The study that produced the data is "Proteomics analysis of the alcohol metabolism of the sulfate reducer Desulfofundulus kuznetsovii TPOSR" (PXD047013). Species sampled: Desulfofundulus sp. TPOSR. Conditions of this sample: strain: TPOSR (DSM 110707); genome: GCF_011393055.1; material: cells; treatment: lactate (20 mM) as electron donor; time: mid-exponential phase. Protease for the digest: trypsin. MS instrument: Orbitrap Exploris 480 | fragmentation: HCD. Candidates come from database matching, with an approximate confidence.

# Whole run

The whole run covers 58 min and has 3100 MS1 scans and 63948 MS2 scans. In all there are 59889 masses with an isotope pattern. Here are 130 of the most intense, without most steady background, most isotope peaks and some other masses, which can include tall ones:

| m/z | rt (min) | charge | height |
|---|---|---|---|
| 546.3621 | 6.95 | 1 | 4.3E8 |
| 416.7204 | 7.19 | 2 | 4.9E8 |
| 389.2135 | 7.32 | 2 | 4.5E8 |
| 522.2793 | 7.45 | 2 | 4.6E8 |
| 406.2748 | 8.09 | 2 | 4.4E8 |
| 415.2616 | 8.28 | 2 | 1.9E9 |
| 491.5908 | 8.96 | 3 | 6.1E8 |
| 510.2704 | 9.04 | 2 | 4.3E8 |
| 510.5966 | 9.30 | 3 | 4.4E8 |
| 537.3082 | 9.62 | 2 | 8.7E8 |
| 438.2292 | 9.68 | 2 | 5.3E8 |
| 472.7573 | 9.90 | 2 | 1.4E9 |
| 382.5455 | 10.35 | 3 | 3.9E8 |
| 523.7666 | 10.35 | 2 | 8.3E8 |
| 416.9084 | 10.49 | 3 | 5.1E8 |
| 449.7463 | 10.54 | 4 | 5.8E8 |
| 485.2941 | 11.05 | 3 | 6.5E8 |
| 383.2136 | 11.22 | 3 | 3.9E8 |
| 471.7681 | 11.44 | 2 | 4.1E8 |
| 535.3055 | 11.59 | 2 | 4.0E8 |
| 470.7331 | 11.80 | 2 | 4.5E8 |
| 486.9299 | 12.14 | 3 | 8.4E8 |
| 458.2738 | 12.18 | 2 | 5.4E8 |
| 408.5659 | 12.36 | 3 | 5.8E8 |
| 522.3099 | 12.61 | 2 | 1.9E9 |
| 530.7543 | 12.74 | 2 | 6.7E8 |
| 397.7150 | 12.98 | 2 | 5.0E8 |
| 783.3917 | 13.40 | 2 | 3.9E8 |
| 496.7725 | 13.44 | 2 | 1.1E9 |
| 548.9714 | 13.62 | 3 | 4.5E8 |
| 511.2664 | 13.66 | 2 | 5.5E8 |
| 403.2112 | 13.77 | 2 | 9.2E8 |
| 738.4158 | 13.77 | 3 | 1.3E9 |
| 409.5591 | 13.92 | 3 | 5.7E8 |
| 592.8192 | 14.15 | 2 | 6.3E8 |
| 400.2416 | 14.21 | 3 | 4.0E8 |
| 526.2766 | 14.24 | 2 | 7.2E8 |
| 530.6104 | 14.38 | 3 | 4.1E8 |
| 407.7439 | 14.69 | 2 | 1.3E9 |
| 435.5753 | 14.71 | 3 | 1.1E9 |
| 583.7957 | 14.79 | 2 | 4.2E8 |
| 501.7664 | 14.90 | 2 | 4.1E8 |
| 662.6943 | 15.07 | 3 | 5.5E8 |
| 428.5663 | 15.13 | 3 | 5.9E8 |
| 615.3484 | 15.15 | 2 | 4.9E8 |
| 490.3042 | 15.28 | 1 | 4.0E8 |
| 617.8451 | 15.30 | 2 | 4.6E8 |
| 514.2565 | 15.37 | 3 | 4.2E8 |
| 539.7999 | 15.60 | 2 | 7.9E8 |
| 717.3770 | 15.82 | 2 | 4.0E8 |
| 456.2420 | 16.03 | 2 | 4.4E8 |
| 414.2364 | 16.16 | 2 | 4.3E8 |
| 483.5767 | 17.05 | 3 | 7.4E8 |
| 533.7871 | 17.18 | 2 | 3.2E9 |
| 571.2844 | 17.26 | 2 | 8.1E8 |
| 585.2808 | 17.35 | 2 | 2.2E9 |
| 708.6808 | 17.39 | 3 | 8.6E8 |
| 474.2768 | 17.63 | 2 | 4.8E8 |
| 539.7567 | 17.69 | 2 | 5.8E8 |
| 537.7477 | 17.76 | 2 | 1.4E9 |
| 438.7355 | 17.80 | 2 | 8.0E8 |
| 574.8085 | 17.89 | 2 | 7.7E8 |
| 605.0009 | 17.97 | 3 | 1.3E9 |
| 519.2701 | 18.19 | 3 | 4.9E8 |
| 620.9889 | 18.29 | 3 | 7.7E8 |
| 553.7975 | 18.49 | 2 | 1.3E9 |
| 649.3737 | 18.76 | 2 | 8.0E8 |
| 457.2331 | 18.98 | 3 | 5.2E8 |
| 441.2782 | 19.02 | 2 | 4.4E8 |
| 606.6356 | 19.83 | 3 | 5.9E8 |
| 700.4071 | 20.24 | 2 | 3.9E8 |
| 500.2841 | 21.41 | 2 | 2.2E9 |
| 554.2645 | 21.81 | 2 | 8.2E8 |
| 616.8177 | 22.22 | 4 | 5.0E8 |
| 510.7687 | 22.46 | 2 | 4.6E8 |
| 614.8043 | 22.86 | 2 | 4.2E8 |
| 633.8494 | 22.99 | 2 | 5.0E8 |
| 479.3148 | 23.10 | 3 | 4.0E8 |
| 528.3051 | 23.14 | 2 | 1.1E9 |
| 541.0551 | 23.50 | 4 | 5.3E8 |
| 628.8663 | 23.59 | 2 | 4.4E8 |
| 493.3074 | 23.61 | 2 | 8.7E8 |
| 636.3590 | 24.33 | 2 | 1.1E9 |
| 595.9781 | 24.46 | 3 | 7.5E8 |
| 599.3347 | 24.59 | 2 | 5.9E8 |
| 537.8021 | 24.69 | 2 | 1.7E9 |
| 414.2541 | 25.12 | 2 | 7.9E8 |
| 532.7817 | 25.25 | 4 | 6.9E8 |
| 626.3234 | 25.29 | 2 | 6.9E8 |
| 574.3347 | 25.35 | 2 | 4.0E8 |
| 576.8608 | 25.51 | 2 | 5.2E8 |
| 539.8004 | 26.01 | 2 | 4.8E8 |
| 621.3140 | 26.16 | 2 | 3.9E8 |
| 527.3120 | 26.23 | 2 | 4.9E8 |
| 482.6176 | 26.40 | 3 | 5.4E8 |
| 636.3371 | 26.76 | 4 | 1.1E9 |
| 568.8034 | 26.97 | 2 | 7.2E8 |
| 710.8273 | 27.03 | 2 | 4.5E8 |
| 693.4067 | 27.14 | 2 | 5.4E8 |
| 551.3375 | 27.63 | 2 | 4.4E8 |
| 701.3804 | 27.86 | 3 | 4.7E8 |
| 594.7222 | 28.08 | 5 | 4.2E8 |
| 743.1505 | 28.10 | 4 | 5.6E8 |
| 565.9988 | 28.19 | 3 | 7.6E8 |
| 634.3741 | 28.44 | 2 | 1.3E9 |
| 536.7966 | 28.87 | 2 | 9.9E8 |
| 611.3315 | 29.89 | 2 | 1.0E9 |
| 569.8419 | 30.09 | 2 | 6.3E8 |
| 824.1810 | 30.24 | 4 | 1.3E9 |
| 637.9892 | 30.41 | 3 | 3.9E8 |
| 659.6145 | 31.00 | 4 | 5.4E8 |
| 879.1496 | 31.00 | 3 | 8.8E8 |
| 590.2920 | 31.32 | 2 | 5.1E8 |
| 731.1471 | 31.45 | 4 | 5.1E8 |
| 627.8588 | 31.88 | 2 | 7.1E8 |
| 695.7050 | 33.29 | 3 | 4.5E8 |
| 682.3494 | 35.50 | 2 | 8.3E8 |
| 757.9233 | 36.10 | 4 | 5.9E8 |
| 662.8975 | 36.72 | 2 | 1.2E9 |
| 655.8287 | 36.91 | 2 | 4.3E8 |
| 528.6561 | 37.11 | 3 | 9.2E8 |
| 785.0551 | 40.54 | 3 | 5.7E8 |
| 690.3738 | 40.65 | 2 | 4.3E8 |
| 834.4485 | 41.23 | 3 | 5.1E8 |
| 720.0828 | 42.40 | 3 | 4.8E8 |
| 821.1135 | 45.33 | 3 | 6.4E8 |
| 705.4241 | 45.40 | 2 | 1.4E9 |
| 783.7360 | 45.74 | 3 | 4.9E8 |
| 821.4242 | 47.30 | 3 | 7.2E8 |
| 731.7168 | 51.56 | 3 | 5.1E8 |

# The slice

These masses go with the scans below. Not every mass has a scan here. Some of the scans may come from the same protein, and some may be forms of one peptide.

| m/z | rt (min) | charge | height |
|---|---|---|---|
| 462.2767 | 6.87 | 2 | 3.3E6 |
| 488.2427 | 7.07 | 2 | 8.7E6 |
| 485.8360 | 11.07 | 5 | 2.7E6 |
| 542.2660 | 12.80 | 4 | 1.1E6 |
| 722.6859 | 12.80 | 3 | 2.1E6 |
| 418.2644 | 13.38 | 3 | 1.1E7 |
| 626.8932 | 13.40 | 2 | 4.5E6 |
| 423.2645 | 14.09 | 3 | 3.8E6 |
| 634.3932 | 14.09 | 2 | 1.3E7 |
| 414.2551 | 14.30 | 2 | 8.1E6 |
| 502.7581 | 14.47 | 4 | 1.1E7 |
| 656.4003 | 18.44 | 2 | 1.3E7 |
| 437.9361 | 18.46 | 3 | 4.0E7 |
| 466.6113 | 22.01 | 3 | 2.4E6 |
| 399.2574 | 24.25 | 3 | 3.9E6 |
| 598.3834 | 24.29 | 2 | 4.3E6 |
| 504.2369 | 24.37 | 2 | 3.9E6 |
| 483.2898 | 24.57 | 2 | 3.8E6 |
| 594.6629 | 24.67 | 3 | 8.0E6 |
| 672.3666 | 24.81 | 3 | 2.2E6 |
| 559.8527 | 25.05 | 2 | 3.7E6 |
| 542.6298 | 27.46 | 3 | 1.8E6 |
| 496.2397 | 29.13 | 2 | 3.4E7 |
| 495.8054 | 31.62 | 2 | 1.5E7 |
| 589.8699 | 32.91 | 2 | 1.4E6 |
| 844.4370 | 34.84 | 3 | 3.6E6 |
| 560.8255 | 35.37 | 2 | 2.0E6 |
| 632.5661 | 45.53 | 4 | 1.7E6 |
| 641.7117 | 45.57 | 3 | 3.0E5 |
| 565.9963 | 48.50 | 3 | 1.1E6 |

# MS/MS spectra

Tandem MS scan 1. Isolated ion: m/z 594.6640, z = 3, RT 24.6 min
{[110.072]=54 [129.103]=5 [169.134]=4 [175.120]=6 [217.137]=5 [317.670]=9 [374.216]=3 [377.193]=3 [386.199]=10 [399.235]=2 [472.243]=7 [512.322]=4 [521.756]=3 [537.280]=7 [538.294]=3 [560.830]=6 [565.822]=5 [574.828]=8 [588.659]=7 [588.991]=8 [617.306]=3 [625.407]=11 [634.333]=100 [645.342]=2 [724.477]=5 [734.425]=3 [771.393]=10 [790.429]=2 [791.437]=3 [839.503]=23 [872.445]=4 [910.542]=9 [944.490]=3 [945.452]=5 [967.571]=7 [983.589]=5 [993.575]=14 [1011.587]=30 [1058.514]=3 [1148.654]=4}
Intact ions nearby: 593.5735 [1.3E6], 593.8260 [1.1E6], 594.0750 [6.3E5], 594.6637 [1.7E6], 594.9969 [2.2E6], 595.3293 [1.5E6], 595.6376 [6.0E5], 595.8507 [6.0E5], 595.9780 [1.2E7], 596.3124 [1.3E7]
Assignment: RIELLVDATHPYAQR
Match confidence: firm, 99%
Peak assignments: 110.072: immonium H, 175.120: y1+, 317.670: y5++, 374.216: y3+, 386.199: y6++, 399.235: b3+, 472.243: y8++, 512.322: b4+, 537.280: y4+, 565.822: b10-H2O++, 574.828: b10++, 588.659: prec-H2O+++, 588.991: prec-NH3+++, 617.306: y5-NH3+, 625.407: b5+, 634.333: y5+, 724.477: b6+, 771.393: y6+, 839.503: b7+, 872.445: y7+, 910.542: b8+, 983.589: a9+, 993.575: b9-H2O+, 1011.587: b9+, 1058.514: y9+, 1148.654: b10+

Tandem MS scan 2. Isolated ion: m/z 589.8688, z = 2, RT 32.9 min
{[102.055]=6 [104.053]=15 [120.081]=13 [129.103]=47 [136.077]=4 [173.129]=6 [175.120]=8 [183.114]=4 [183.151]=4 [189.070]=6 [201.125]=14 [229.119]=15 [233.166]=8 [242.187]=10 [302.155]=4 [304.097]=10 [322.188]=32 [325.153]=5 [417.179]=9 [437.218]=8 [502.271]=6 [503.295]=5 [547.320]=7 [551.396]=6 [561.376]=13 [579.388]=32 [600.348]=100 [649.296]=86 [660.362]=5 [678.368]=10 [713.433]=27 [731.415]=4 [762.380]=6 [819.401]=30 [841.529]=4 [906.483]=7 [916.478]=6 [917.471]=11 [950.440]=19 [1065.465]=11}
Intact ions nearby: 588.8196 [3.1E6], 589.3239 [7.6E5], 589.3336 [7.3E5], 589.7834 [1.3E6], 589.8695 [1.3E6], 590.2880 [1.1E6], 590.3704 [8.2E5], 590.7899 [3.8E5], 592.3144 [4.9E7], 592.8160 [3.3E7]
Assignment: (pyro)-QLLKLPGGTIR
Match confidence: firm, 99%
Peak assignments: 175.120: y1+, 503.295: y5+, 551.396: a5+, 561.376: b5-H2O+, 579.388: b5+, 600.348: y6+, 713.433: y7+, 841.529: y8+
Probable second peptide in the scan: LDMGLPDDFR [z=2] - 229.119: b2+, 322.188: y2+, 417.179: b4+, 437.218: y3+, 649.296: y5+, 762.380: y6+, 819.401: y7+, 950.440: y8+, 1065.465: y9+

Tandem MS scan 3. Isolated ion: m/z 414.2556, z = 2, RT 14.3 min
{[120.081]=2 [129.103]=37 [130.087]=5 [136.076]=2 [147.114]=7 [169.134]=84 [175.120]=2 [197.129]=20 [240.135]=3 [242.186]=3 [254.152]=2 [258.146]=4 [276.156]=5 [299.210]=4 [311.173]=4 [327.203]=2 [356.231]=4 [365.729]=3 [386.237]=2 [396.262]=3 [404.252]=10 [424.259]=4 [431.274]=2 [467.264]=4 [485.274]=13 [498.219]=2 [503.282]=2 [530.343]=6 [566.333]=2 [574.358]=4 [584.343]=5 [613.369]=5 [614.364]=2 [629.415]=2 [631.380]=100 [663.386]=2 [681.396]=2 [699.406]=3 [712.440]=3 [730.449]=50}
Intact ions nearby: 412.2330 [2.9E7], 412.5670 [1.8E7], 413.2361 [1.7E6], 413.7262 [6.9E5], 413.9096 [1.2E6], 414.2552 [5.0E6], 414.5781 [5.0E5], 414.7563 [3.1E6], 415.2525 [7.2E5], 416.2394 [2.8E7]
Assignment: PVGGIKEK
Match confidence: firm, 99%
Peak assignments: 129.103: y1-H2O+, 130.087: y1-NH3+, 147.114: y1+, 169.134: a2+, 197.129: b2+, 242.186: internal IK, 254.152: b3+, 258.146: y2-H2O+, 276.156: y2+, 299.210: internal GIK, 311.173: b4+, 327.203: internal VGGI, 356.231: internal GGIK, 365.729: y7++, 386.237: y3-H2O+, 396.262: a5+, 404.252: y3+, 424.259: b5+, 574.358: y5+, 613.369: y6-H2O+, 631.380: y6+, 663.386: b7-H2O+, 681.396: b7+, 712.440: y7-H2O+, 730.449: y7+

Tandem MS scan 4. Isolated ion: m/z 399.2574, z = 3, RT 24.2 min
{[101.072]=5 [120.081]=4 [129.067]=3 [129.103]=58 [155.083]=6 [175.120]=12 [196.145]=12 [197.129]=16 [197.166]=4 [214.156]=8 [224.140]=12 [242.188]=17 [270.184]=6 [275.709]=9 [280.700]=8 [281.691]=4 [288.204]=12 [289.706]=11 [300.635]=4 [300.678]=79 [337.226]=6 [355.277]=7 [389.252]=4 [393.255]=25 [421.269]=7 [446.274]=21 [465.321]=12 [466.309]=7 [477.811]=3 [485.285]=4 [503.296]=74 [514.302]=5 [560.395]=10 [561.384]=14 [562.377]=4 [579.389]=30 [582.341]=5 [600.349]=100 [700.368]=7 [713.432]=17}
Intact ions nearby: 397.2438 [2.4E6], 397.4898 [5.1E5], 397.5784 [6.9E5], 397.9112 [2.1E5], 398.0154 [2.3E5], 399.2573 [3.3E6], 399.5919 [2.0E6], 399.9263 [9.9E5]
Against scan 2, the neutral mass is about 17.03 Da heavier. Shared peaks include that scan's y1+, y5+, y6+ and y7+.
Assignment: QLLKLPGGTIR
Match confidence: firm, 99%
Peak assignments: 101.072: a1+, 155.083: internal PG, 175.120: y1+, 214.156: a2+, 224.140: b2-H2O+, 242.188: internal LK, 288.204: y2+, 289.706: b5-H2O++, 300.678: y6++, 337.226: b3-H2O+, 389.252: y3+, 393.255: prec-H2O+++, 421.269: y8++, 446.274: y4+, 465.321: b4-H2O+, 466.309: b4-NH3+, 477.811: y9++, 485.285: y5-H2O+, 503.296: y5+, 579.389: b5-NH3+, 582.341: y6-H2O+, 600.349: y6+, 713.432: y7+

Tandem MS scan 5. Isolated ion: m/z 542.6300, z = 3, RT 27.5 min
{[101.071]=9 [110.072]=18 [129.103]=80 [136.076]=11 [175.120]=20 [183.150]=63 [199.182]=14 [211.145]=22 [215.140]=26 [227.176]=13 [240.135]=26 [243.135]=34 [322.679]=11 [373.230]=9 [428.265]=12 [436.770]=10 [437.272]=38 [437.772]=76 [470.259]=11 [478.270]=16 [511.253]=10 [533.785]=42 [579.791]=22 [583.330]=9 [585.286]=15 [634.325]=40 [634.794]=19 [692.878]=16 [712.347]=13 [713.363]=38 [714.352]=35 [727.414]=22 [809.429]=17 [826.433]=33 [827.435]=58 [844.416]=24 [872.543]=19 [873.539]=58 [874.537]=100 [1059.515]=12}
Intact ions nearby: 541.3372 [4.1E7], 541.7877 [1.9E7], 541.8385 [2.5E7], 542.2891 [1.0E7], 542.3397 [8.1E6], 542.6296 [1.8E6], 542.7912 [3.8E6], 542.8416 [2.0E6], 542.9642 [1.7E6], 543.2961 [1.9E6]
Relative to scan 1, this peptide measures about 156.10 Da lighter. Shared peaks include that scan's y1+ and y5+. Shifted by that mass: scan 1's b3+ to 243.135 (b2+ here).
Assignment: IELLVDATHPYAQR
Match confidence: tentative, 60%
Runners-up: anything else (tentative, 40%)
Peak assignments: 101.071: immonium Q, 110.072: immonium H, 136.076: immonium Y, 175.120: y1+, 215.140: a2+, 243.135: b2+, 634.325: y5+

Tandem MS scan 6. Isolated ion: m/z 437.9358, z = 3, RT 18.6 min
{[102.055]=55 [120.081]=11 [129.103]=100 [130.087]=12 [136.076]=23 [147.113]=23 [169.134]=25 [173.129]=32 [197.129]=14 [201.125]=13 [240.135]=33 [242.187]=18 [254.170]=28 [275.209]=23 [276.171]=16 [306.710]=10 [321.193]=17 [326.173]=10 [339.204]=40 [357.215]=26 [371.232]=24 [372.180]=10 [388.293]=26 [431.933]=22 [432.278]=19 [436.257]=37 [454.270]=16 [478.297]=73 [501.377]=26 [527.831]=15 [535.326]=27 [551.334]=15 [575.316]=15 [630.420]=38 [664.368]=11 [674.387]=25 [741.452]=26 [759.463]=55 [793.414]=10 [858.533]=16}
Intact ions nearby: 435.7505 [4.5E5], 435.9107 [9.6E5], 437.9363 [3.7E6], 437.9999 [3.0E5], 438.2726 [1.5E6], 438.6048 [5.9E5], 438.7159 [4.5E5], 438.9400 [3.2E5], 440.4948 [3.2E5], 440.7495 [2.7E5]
Assignment: EKVPVEEILKK
Match confidence: firm, 99%
Peak assignments: 102.055: a1+, 129.103: y1-H2O+, 130.087: y1-NH3+, 147.113: y1+, 169.134: internal VP-CO, 197.129: internal VP, 240.135: b2-H2O+, 242.187: internal LK, 275.209: y2+, 306.710: y5-H2O++, 326.173: internal PVE, 339.204: b3-H2O+, 357.215: b3+, 371.232: y6-H2O++, 372.180: internal EEI, 388.293: y3+, 431.933: prec-H2O+++, 436.257: b4-H2O+, 454.270: b4+, 478.297: y8++, 501.377: y4+, 527.831: y9++, 535.326: b5-H2O+, 630.420: y5+, 664.368: b6-H2O+, 741.452: y6-H2O+, 759.463: y6+, 793.414: b7-H2O+, 858.533: y7+

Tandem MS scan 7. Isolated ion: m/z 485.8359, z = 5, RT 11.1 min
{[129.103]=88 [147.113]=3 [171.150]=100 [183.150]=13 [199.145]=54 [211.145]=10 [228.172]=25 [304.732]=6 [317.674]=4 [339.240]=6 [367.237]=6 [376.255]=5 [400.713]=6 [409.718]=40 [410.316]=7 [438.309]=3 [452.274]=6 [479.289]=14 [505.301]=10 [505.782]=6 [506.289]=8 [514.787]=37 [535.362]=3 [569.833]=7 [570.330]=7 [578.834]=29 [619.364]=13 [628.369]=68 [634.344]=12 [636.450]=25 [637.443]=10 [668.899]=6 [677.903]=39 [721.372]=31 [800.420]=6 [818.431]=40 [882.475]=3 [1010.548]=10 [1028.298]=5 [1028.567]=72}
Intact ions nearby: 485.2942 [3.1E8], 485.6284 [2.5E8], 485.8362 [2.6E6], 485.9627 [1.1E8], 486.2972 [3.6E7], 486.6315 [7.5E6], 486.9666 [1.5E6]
Assignment: unknown
A peptide near this m/z would explain some peaks: VVVKPLPSEEKTK [z=3] - 147.113: y1+, 199.145: b2+, 376.255: y3+, 505.301: y4+, 634.344: y5+, 721.372: y6+, 1028.567: y9+

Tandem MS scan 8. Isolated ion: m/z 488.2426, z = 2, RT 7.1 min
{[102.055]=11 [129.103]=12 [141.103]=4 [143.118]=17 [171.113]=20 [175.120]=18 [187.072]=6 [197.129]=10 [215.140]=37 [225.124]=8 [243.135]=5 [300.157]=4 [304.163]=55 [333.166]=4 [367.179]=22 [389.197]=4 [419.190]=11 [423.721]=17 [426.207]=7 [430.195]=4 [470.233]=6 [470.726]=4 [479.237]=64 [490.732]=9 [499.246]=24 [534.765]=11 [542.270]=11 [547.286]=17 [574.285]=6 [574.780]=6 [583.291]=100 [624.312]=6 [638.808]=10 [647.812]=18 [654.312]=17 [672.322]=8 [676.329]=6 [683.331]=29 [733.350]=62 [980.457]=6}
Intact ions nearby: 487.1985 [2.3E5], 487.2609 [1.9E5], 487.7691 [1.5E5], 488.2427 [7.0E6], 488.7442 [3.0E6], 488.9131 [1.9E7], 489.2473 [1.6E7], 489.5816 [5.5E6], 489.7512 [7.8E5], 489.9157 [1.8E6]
Assignment: ELGEKDER
Match confidence: firm, 99%
Peak assignments: 102.055: a1+, 143.118: internal LG-CO, 171.113: internal LG, 175.120: y1+, 187.072: internal GE, 215.140: a2+, 225.124: b2-H2O+, 243.135: b2+, 300.157: b3+, 304.163: y2+, 367.179: y6++, 419.190: y3+, 423.721: y7++, 430.195: internal GEKD, 479.237: prec-H2O++, 547.286: y4+, 654.312: b6-H2O+, 672.322: b6+, 676.329: y5+, 733.350: y6+

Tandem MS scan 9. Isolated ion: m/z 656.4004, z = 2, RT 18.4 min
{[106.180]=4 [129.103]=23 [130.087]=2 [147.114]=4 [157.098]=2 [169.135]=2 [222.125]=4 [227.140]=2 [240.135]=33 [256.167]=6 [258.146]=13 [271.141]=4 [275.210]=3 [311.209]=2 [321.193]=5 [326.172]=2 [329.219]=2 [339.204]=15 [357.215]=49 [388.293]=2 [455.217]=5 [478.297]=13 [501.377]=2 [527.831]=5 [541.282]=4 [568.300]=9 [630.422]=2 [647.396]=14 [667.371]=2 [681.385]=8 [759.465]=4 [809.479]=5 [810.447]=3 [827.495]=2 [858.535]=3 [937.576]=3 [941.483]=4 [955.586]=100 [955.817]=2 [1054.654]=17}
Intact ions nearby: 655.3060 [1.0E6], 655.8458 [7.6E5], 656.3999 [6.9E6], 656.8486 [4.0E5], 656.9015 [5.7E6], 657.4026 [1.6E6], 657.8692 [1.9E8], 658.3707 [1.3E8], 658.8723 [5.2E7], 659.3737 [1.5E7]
The same neutral mass as scan 6, at another charge and at about the same time. The peaks in common include scan 6's y2+, y3+, y4+, y5+, y6+, y7+, y8++ and y9++.
Assignment: EKVPVEEILKK
Match confidence: firm, 99%
Peak assignments: 129.103: y1-H2O+, 130.087: y1-NH3+, 147.114: y1+, 240.135: b2-H2O+, 258.146: b2+, 275.210: y2+, 326.172: internal PVE, 329.219: a3+, 339.204: b3-H2O+, 357.215: b3+, 388.293: y3+, 455.217: internal PVEE, 478.297: y8++, 501.377: y4+, 527.831: y9++, 568.300: internal PVEEI, 630.422: y5+, 647.396: prec-H2O++, 681.385: internal PVEEIL, 759.465: y6+, 858.535: y7+, 937.576: y8-H2O+, 955.586: y8+, 1054.654: y9+

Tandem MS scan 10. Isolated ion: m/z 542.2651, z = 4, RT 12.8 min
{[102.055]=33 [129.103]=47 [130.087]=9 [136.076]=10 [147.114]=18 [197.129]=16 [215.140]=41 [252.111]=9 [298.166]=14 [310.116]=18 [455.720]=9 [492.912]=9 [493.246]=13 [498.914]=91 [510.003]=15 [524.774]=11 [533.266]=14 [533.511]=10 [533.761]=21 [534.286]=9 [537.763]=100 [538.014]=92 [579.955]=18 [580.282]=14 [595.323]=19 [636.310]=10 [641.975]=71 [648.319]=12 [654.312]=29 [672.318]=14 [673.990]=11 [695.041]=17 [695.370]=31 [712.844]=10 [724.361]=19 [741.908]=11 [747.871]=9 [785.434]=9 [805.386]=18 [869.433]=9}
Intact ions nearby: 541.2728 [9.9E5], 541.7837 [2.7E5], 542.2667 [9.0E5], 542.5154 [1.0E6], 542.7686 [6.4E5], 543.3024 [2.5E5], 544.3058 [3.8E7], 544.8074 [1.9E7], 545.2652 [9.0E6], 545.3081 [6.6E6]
Assignment: ELGEKDERVAEGEEYREK
Match confidence: good, 90%
Peak assignments: 102.055: a1+, 129.103: y1-H2O+, 130.087: y1-NH3+, 136.076: immonium Y, 147.114: y1+, 215.140: a2+, 298.166: y4++, 455.720: y7++, 498.914: y12+++, 510.003: y17++++, 537.763: prec-H2O++++, 538.014: prec-NH3++++, 579.955: y14+++, 595.323: y4+, 641.975: y16+++, 648.319: b12-H2O++, 654.312: b6-H2O+, 672.318: b6+, 673.990: b17+++, 712.844: b13-H2O++, 724.361: y5+, 747.871: y12++, 805.386: y13++, 869.433: y14++

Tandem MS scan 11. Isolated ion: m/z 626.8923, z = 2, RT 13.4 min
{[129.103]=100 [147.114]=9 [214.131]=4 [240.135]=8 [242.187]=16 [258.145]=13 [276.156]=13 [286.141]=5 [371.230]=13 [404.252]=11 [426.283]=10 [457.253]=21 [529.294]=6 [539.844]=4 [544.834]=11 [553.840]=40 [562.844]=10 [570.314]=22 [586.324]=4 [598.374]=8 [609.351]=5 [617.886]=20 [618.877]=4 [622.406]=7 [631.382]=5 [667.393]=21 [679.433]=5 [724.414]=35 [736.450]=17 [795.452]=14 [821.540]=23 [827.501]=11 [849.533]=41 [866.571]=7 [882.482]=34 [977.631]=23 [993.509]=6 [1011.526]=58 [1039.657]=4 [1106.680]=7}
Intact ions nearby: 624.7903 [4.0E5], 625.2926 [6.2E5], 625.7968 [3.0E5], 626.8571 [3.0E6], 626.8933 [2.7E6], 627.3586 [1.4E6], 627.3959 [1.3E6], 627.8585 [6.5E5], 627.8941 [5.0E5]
Relative to scan 3, the neutral mass is about 425.27 Da heavier. The peaks in common include that scan's y1+, y2+, y3+ and y6+. Moved by the same mass: scan 3's b2+ to 622.406 (b6+ here), b3+ to 679.433 (b7+ here), b4+ to 736.450 (b8+ here), b5+ to 849.533 (b9+ here), b7+ to 1106.680 (b11+ here).
Assignment: GRVLPVGGIKEK
Match confidence: firm, 99%
Peak assignments: 129.103: y1-H2O+, 147.114: y1+, 214.131: b2+, 258.145: y2-H2O+, 276.156: y2+, 371.230: internal IKE, 404.252: y3+, 426.283: b4+, 544.834: b11-H2O++, 553.840: b11++, 617.886: prec-H2O++, 622.406: b6+, 631.382: y6+, 679.433: b7+, 736.450: b8+, 821.540: a9+, 827.501: y8+, 849.533: b9+, 977.631: b10+, 1039.657: y10+, 1106.680: b11+

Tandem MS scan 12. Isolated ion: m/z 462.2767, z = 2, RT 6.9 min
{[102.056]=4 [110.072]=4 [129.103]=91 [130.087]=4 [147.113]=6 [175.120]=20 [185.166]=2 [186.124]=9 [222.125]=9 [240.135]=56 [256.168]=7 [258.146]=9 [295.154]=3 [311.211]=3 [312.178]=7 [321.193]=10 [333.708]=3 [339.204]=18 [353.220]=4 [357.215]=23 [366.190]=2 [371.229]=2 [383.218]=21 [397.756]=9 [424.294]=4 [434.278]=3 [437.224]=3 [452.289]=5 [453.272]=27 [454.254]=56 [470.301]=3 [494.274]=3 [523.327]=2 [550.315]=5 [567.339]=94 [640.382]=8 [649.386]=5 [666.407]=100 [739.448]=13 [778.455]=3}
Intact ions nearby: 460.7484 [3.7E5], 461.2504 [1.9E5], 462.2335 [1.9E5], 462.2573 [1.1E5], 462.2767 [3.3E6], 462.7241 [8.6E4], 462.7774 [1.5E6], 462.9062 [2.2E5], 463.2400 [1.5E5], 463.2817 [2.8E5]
Assignment: EKVLAAHR
Match confidence: firm, 99%
Peak assignments: 102.056: a1+, 110.072: immonium H, 175.120: y1+, 240.135: b2-H2O+, 256.168: internal LAA, 258.146: b2+, 295.154: y2-NH3+, 312.178: y2+, 333.708: y6++, 339.204: b3-H2O+, 357.215: b3+, 366.190: y3-NH3+, 383.218: y3+, 397.756: y7++, 437.224: y4-NH3+, 452.289: b4-H2O+, 453.272: prec-H2O++, 454.254: y4+, 470.301: b4+, 523.327: b5-H2O+, 550.315: y5-NH3+, 567.339: y5+, 649.386: y6-NH3+, 666.407: y6+

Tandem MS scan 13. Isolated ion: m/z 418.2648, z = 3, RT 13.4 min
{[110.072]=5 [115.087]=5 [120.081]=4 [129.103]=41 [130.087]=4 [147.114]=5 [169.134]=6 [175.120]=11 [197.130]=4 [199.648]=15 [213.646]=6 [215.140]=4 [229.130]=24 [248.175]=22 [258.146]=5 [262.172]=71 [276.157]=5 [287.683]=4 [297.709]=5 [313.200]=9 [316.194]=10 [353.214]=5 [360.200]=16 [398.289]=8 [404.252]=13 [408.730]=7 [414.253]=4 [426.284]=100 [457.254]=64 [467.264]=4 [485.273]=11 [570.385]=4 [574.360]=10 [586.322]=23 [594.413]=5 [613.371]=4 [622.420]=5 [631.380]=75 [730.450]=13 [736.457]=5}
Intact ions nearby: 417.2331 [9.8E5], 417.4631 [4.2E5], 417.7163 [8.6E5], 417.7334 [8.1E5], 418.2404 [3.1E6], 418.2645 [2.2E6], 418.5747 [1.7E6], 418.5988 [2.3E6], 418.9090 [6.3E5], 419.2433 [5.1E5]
The same neutral mass as scan 11, at another charge and at about the same time. Shared peaks include scan 11's b4+, b8+, y1+, y2+, y3+ and y6+.
Assignment: GRVLPVGGIKEK
Match confidence: firm, 99%
Peak assignments: 129.103: y1-H2O+, 130.087: y1-NH3+, 147.114: y1+, 169.134: internal PV-CO, 197.130: internal PV, 213.646: b4++, 258.146: y2-H2O+, 262.172: b5++, 276.157: y2+, 287.683: y5++, 313.200: b3+, 316.194: y6++, 398.289: a4+, 404.252: y3+, 414.253: y8++, 426.284: b4+, 574.360: y5+, 613.371: y6-H2O+, 631.380: y6+, 730.450: y7+, 736.457: b8+

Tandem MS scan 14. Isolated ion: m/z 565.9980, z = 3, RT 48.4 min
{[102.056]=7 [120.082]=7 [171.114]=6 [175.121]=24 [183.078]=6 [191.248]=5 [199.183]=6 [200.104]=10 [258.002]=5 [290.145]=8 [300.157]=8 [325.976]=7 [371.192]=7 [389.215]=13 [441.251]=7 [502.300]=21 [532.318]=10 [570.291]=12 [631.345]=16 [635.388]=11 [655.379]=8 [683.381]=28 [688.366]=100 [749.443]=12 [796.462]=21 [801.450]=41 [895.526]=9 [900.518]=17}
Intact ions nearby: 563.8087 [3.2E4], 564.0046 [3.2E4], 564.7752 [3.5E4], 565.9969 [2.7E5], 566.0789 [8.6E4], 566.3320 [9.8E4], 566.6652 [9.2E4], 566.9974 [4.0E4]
Assignment: AQIQELIVLGELVDR
Match confidence: firm, 99%
Peak assignments: 102.056: immonium E, 171.114: internal LG, 175.121: y1+, 183.078: b2-NH3+, 200.104: b2+, 290.145: y2+, 300.157: internal LGE, 371.192: internal IQE, 389.215: y3+, 441.251: b4+, 502.300: y4+, 570.291: b5+, 631.345: y5+, 655.379: a6+, 683.381: b6+, 688.366: y6+, 796.462: b7+, 801.450: y7+, 895.526: b8+, 900.518: y8+

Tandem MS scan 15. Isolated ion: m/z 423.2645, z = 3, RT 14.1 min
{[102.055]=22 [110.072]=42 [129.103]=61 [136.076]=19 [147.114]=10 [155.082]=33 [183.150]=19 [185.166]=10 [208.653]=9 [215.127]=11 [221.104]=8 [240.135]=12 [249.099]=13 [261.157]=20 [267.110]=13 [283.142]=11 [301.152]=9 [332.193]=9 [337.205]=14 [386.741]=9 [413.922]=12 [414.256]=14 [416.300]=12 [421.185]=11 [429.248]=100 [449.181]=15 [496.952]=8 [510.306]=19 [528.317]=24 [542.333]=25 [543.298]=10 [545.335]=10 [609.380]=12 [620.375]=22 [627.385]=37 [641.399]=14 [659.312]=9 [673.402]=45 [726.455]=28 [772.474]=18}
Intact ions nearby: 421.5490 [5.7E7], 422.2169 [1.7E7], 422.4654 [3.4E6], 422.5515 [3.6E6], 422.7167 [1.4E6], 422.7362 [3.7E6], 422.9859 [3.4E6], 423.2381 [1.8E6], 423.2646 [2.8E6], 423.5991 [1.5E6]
Assignment: KVAAGTVVIPANK
Match confidence: firm, 99%
Peak assignments: 129.103: y1-H2O+, 147.114: y1+, 215.127: y4++, 261.157: y2+, 283.142: internal PAN, 301.152: internal AAGT, 332.193: y3+, 429.248: y4+, 510.306: b6-H2O+, 528.317: b6+, 542.333: y5+, 609.380: b7-H2O+, 627.385: b7+, 641.399: y6+, 726.455: b8+

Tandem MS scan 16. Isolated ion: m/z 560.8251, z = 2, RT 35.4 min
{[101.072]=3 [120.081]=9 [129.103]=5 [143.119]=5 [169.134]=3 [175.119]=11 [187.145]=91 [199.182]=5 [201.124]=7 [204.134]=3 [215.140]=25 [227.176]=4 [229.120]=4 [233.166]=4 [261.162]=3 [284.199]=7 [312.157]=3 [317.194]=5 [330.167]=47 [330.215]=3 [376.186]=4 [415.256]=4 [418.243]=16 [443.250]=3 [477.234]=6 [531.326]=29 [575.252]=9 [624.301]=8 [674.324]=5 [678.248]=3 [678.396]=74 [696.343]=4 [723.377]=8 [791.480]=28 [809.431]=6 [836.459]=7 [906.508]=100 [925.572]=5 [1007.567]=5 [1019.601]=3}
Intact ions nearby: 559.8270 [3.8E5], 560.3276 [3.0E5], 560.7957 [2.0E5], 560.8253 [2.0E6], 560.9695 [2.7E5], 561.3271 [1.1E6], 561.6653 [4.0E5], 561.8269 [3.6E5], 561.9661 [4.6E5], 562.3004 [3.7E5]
Assignment: TLDIFLTAAR
Match confidence: firm, 99%
Peak assignments: 120.081: immonium F, 175.119: y1+, 187.145: a2+, 201.124: internal LD-CO, 215.140: b2+, 229.120: internal LD, 233.166: internal IF-CO, 261.162: internal IF, 312.157: b3-H2O+, 317.194: y3+, 330.167: b3+, 376.186: internal DIF, 415.256: a4+, 418.243: y4+, 443.250: b4+, 531.326: y5+, 678.396: y6+, 791.480: y7+, 906.508: y8+, 1019.601: y9+

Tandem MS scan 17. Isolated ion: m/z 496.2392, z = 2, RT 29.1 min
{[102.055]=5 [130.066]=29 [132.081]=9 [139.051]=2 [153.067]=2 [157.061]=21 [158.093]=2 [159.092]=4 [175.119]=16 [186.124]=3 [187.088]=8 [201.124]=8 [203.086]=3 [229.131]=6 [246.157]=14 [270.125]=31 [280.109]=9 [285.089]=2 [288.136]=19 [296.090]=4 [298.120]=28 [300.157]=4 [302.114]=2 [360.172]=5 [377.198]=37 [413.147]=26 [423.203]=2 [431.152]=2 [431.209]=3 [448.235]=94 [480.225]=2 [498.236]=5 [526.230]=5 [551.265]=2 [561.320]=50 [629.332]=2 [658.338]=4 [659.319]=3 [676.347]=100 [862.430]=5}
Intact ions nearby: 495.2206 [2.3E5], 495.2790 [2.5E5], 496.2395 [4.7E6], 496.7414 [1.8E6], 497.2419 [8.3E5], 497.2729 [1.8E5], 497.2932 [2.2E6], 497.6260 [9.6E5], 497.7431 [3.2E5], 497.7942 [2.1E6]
Assignment: EWDLAMAR
Match confidence: firm, 99%
Peak assignments: 102.055: a1+, 158.093: y1-NH3+, 159.092: immonium W, 175.119: y1+, 203.086: internal AM, 229.131: y2-NH3+, 246.157: y2+, 288.136: a2+, 298.120: b2-H2O+, 300.157: internal DLA, 302.114: internal WD, 360.172: y3-NH3+, 377.198: y3+, 413.147: b3-H2O+, 423.203: y7-NH3++, 431.209: y4-NH3+, 448.235: y4+, 526.230: b4-H2O+, 561.320: y5+, 658.338: y6-H2O+, 659.319: y6-NH3+, 676.347: y6+, 862.430: y7+

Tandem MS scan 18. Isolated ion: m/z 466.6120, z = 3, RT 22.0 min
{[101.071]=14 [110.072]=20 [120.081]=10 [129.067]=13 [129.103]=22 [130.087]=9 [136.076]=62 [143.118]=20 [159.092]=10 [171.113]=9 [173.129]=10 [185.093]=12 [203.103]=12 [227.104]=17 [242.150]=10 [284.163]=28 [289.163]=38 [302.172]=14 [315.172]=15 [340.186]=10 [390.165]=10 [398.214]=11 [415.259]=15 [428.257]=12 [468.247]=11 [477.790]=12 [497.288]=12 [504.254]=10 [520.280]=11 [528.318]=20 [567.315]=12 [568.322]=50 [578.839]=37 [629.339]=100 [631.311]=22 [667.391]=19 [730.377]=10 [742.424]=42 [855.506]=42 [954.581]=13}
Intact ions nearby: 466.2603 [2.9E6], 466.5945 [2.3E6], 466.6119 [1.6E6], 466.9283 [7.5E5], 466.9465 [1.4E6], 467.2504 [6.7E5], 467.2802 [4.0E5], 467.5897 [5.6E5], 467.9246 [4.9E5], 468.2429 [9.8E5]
Assignment: AGITTVILPKDNR
Match confidence: firm, 99%
Peak assignments: 101.071: a2+, 129.067: b2+, 143.118: internal GI-CO, 171.113: internal GI, 185.093: internal TT-H2O, 203.103: internal TT, 242.150: b3+, 284.163: internal TTV-H2O, 289.163: y2+, 302.172: internal TTV, 315.172: y5++, 415.259: internal ITTV, 428.257: y7++, 477.790: y8++, 528.318: y9++, 578.839: y10++, 629.339: y5+, 742.424: y6+, 855.506: y7+, 954.581: y8+
Probable second peptide in the scan: YPEIQVVAVNHK [z=3] - 390.165: b3+, 398.214: y3+, 497.288: y4+, 568.322: y5+, 631.311: b5+, 667.391: y6+, 730.377: b6+

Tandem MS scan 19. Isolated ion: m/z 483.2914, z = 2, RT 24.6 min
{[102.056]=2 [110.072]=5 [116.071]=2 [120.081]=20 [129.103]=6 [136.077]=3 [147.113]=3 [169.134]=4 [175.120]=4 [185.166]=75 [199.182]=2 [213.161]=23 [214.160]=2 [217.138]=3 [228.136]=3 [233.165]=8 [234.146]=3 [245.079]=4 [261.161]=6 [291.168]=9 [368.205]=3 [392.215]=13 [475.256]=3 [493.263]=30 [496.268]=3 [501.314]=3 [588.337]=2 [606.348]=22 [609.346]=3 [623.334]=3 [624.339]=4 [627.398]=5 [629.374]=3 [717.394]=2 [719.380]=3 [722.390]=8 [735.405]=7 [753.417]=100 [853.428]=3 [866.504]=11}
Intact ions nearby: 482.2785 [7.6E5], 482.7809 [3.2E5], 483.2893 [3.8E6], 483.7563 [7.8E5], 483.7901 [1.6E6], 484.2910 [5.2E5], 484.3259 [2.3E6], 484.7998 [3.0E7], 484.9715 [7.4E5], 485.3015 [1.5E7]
Assignment: VIFLTTGSK
Match confidence: firm, 99%
Peak assignments: 120.081: immonium F, 129.103: y1-H2O+, 147.113: y1+, 185.166: a2+, 213.161: b2+, 233.165: internal IF-CO, 234.146: y2+, 261.161: internal IF, 291.168: y3+, 368.205: y7-H2O++, 392.215: y4+, 475.256: y5-H2O+, 493.263: y5+, 588.337: y6-H2O+, 606.348: y6+, 735.405: y7-H2O+, 753.417: y7+, 866.504: y8+

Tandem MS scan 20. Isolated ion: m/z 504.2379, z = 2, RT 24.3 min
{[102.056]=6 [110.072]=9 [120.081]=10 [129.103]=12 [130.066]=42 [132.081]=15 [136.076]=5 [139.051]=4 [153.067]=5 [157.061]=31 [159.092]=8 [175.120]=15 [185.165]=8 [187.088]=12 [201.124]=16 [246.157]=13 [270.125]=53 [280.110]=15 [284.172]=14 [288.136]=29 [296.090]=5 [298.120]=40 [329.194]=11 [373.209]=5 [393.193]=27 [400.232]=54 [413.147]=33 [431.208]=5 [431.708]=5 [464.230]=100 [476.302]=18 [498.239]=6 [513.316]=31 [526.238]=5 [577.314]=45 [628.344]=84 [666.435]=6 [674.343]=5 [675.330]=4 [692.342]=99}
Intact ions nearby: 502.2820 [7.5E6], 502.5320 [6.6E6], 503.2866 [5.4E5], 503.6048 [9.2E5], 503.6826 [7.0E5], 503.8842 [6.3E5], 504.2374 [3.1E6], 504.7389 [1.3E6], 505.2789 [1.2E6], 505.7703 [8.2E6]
Compared with scan 17, this peptide measures about 16.00 Da heavier. The peaks in common include that scan's y1+ and y2+. Moved by the same mass: that scan's y3+ to 393.193, y4+ to 464.230, y5+ to 577.314, y6+ to 692.342.
Assignment: EWDLAM(ox)AR
Match confidence: firm, 99%
Peak assignments: 102.056: a1+, 159.092: immonium W, 175.120: y1+, 246.157: y2+, 288.136: a2+, 298.120: b2-H2O+, 329.194: y3-CH4SO+, 393.193: y3+, 400.232: y4-CH4SO+, 413.147: b3-H2O+, 464.230: y4+, 513.316: y5-CH4SO+, 577.314: y5+, 628.344: y6-CH4SO+, 692.342: y6+

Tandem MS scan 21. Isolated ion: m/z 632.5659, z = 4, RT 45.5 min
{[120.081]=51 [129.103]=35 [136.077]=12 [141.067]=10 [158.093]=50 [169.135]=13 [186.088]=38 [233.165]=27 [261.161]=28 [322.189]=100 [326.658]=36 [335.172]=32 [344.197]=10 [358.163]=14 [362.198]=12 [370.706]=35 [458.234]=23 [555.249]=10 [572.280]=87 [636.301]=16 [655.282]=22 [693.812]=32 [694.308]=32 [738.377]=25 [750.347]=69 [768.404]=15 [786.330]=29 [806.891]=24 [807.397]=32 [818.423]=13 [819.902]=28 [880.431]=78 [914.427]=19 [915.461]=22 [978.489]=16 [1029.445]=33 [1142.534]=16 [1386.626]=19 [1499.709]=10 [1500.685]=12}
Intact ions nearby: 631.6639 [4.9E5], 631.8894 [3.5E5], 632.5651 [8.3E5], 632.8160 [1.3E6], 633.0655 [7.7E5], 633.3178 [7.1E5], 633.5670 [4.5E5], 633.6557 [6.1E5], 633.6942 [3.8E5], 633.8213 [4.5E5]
Assignment: NAGSKNPVFLLDEIDKMSMDFR
Match confidence: firm, 99%
Peak assignments: 120.081: immonium F, 158.093: a2+, 186.088: b2+, 233.165: internal FL-CO, 261.161: internal FL, 322.189: y2+, 326.658: b7-NH3++, 335.172: b7++, 344.197: internal PVF, 358.163: internal LDE, 458.234: b5+, 555.249: b6-NH3+, 572.280: b6+, 636.301: y10++, 655.282: y5+, 693.812: y11++, 694.308: y11++ M+1, 750.347: y12++, 768.404: b8+, 786.330: y6+, 806.891: y13++, 807.397: b15++, 880.431: y14++, 914.427: y7+, 915.461: b9+, 978.489: y16++, 1029.445: y8+, 1142.534: y9+, 1386.626: y11+, 1499.709: y12+

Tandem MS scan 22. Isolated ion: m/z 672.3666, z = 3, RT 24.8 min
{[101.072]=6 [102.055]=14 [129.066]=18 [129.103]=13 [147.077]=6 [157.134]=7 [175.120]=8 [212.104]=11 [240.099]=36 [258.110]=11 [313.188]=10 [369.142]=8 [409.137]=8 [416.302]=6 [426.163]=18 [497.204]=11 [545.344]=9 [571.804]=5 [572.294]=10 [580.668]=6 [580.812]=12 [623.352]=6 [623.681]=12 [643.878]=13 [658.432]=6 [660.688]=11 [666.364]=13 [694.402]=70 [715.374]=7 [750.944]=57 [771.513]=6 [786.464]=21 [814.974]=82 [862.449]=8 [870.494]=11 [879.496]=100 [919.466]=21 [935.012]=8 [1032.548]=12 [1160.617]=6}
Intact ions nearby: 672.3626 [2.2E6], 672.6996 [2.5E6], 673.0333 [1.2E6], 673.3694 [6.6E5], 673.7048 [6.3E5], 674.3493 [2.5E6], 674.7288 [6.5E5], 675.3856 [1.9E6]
Assignment: unidentified

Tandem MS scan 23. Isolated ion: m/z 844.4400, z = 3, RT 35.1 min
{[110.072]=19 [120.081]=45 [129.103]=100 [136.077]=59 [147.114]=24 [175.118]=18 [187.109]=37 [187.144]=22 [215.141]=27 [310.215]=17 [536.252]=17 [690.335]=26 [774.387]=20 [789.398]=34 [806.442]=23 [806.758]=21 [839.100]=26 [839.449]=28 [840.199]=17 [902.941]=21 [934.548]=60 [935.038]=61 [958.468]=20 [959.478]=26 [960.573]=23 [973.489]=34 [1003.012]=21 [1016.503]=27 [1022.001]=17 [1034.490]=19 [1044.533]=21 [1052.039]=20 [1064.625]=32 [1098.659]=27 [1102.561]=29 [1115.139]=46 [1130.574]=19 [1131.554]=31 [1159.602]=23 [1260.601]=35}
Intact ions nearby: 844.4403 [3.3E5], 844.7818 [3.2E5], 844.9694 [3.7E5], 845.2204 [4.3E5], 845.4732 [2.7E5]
Assignment: LTLTGKLGEVMKESAQASYSYVR
Match confidence: good, 90%
Peak assignments: 136.077: immonium Y, 175.118: y1+, 187.144: a2+, 215.141: b2+, 310.215: b3-H2O+, 774.387: y6+, 806.758: y22+++, 902.941: y16++, 959.478: y17++, 973.489: y8+, 1044.533: y9+, 1052.039: y19++, 1102.561: y20++, 1131.554: y10+, 1260.601: y11+

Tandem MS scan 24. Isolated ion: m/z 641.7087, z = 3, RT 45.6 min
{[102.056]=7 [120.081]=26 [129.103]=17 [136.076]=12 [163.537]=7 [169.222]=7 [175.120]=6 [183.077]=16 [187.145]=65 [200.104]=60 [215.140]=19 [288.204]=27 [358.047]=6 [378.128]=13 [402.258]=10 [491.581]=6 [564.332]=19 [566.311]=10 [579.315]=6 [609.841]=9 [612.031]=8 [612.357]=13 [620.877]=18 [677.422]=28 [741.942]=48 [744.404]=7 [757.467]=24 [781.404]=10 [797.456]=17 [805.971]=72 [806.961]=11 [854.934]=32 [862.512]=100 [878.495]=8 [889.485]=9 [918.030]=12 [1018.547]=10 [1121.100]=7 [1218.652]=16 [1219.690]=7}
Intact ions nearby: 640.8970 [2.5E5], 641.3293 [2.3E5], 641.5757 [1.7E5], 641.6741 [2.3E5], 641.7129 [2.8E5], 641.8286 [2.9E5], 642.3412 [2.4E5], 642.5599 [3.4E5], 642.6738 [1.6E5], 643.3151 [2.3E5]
Assignment: AQIQELIVLGELVDRAR
Match confidence: firm, 99%
Peak assignments: 102.056: immonium E, 175.120: y1+, 183.077: b2-NH3+, 200.104: b2+, 402.258: y3+, 564.332: y10++, 612.357: y11-NH3++, 620.877: y11++, 677.422: y12++, 741.942: y13++, 797.456: y14-NH3++, 805.971: y14++, 862.512: y15++, 878.495: b8-NH3+, 918.030: y16-NH3++

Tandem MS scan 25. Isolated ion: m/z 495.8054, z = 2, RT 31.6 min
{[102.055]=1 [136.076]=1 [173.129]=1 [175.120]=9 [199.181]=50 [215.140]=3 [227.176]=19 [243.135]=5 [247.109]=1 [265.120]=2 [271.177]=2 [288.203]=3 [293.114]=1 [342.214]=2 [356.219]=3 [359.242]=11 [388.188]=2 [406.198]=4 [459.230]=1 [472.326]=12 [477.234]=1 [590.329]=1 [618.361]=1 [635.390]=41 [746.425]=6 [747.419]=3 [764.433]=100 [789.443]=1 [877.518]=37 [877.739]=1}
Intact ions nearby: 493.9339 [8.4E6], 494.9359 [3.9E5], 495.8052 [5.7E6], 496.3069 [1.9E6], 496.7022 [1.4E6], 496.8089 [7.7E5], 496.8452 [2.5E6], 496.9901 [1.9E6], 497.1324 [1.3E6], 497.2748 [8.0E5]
Assignment: ILEYLAIR
Match confidence: firm, 99%
Peak assignments: 102.055: immonium E, 136.076: immonium Y, 175.120: y1+, 199.181: a2+, 215.140: internal LE-CO, 227.176: b2+, 243.135: internal LE, 265.120: internal EY-CO, 271.177: y2-NH3+, 288.203: y2+, 293.114: internal EY, 342.214: y3-NH3+, 356.219: b3+, 359.242: y3+, 388.188: internal LEY-H2O, 406.198: internal LEY, 472.326: y4+, 477.234: internal EYLA, 618.361: y5-NH3+, 635.390: y5+, 746.425: y6-H2O+, 764.433: y6+, 877.518: y7+

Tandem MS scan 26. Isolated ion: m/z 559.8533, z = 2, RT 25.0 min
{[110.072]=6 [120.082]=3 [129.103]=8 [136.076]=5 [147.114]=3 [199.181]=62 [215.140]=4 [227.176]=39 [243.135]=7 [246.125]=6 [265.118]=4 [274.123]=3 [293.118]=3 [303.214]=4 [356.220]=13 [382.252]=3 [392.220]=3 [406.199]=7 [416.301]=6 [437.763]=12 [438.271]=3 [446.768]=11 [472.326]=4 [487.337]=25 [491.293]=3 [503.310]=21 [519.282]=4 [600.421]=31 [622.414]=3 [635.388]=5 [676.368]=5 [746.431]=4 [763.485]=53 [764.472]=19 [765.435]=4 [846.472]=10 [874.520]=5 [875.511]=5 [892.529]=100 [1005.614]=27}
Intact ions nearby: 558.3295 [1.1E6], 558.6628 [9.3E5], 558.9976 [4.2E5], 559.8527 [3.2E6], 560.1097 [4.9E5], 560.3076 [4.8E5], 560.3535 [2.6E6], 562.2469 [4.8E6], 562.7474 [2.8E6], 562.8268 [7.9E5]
Compared with scan 25, the neutral mass is about 128.10 Da heavier. Shared peaks include scan 25's b2+ and b3+. Moved by the same mass: scan 25's y1+ to 303.214 (y2+ here), y2+ to 416.301 (y3+ here), y3+ to 487.337 (y4+ here), y4+ to 600.421 (y5+ here), y5+ to 763.485 (y6+ here).
Assignment: ILEYLAIRK
Match confidence: firm, 99%
Peak assignments: 129.103: y1-H2O+, 136.076: immonium Y, 147.114: y1+, 199.181: a2+, 215.140: internal LE-CO, 227.176: b2+, 243.135: internal LE, 303.214: y2+, 356.220: b3+, 406.199: internal LEY, 416.301: y3+, 437.763: y7-H2O++, 446.768: y7++, 487.337: y4+, 503.310: y8++, 519.282: b4+, 600.421: y5+, 763.485: y6+, 874.520: y7-H2O+, 892.529: y7+, 1005.614: y8+

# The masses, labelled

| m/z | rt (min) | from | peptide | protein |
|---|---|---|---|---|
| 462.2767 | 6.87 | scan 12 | EKVLAAHR | lon |
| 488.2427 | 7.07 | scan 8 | ELGEKDER | lon |
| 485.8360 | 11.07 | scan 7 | unknown | - |
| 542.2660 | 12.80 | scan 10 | ELGEKDERVAEGEEYREK | lon |
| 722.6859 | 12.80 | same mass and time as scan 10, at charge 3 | ELGEKDERVAEGEEYREK | lon |
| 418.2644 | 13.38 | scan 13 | GRVLPVGGIKEK | lon |
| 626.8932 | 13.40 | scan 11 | GRVLPVGGIKEK | lon |
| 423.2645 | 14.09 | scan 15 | KVAAGTVVIPANK | thiC |
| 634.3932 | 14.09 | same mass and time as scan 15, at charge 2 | KVAAGTVVIPANK | thiC |
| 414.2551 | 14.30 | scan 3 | PVGGIKEK | lon |
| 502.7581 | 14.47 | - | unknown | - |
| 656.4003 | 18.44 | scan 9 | EKVPVEEILKK | thiC |
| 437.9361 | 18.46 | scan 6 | EKVPVEEILKK | thiC |
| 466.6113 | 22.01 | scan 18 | AGITTVILPKDNR | lon |
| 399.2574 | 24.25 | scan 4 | QLLKLPGGTIR | lon |
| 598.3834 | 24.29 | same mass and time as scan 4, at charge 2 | QLLKLPGGTIR | lon |
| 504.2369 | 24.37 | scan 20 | EWDLAM(ox)AR | thiC |
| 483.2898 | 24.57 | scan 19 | VIFLTTGSK | Cobalt-precorrin 6A reductase (A0A1M6DKD1) |
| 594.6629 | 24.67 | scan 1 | RIELLVDATHPYAQR | Cobalt-precorrin 6A reductase (A0A1M6DKD1) |
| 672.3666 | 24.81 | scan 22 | unknown | - |
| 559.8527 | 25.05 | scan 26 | ILEYLAIRK | lon |
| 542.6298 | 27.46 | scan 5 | IELLVDATHPYAQR (uncertain) | Cobalt-precorrin 6A reductase (A0A1M6DKD1), if the peptide is right |
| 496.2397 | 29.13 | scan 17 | EWDLAMAR | thiC |
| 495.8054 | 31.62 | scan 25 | ILEYLAIR | lon |
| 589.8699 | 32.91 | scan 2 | (pyro)-QLLKLPGGTIR | lon |
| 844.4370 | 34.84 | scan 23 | LTLTGKLGEVMKESAQASYSYVR | lon |
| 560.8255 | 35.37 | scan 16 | TLDIFLTAAR | Cobalt-precorrin 6A reductase (A0A1M6DKD1) |
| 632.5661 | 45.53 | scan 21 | NAGSKNPVFLLDEIDKMSMDFR | lon |
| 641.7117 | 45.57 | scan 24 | AQIQELIVLGELVDRAR | thiC |
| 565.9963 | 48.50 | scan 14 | AQIQELIVLGELVDR | thiC |

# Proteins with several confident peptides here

- Scans 1, 16 and 19: 3 peptides of Cobalt-precorrin 6A reductase (SAMN02745219_00949, A0A1M6DKD1, Desulfofundulus thermosubterraneus). These scans cover residues 63-77 and 128-146 of its 257 residues. Scan 5 may belong here too.
- Scans 2, 3, 4, 8, 10, 11, 12, 13, 18, 21, 23, 25 and 26: 11 peptides of Lon protease (lon, A0A1M6FKV4, Desulfofundulus thermosubterraneus). These scans cover residues 76-86, 237-254, 331-339, 409-430, 621-643 and 708-738 of its 811 residues.
- Scans 6, 9, 14, 15, 17, 20 and 24: 5 peptides of Phosphomethylpyrimidine synthase (thiC, A0A1M6JLY2, Desulfofundulus thermosubterraneus). These scans cover residues 23-45, 240-256 and 367-374 of its 433 residues.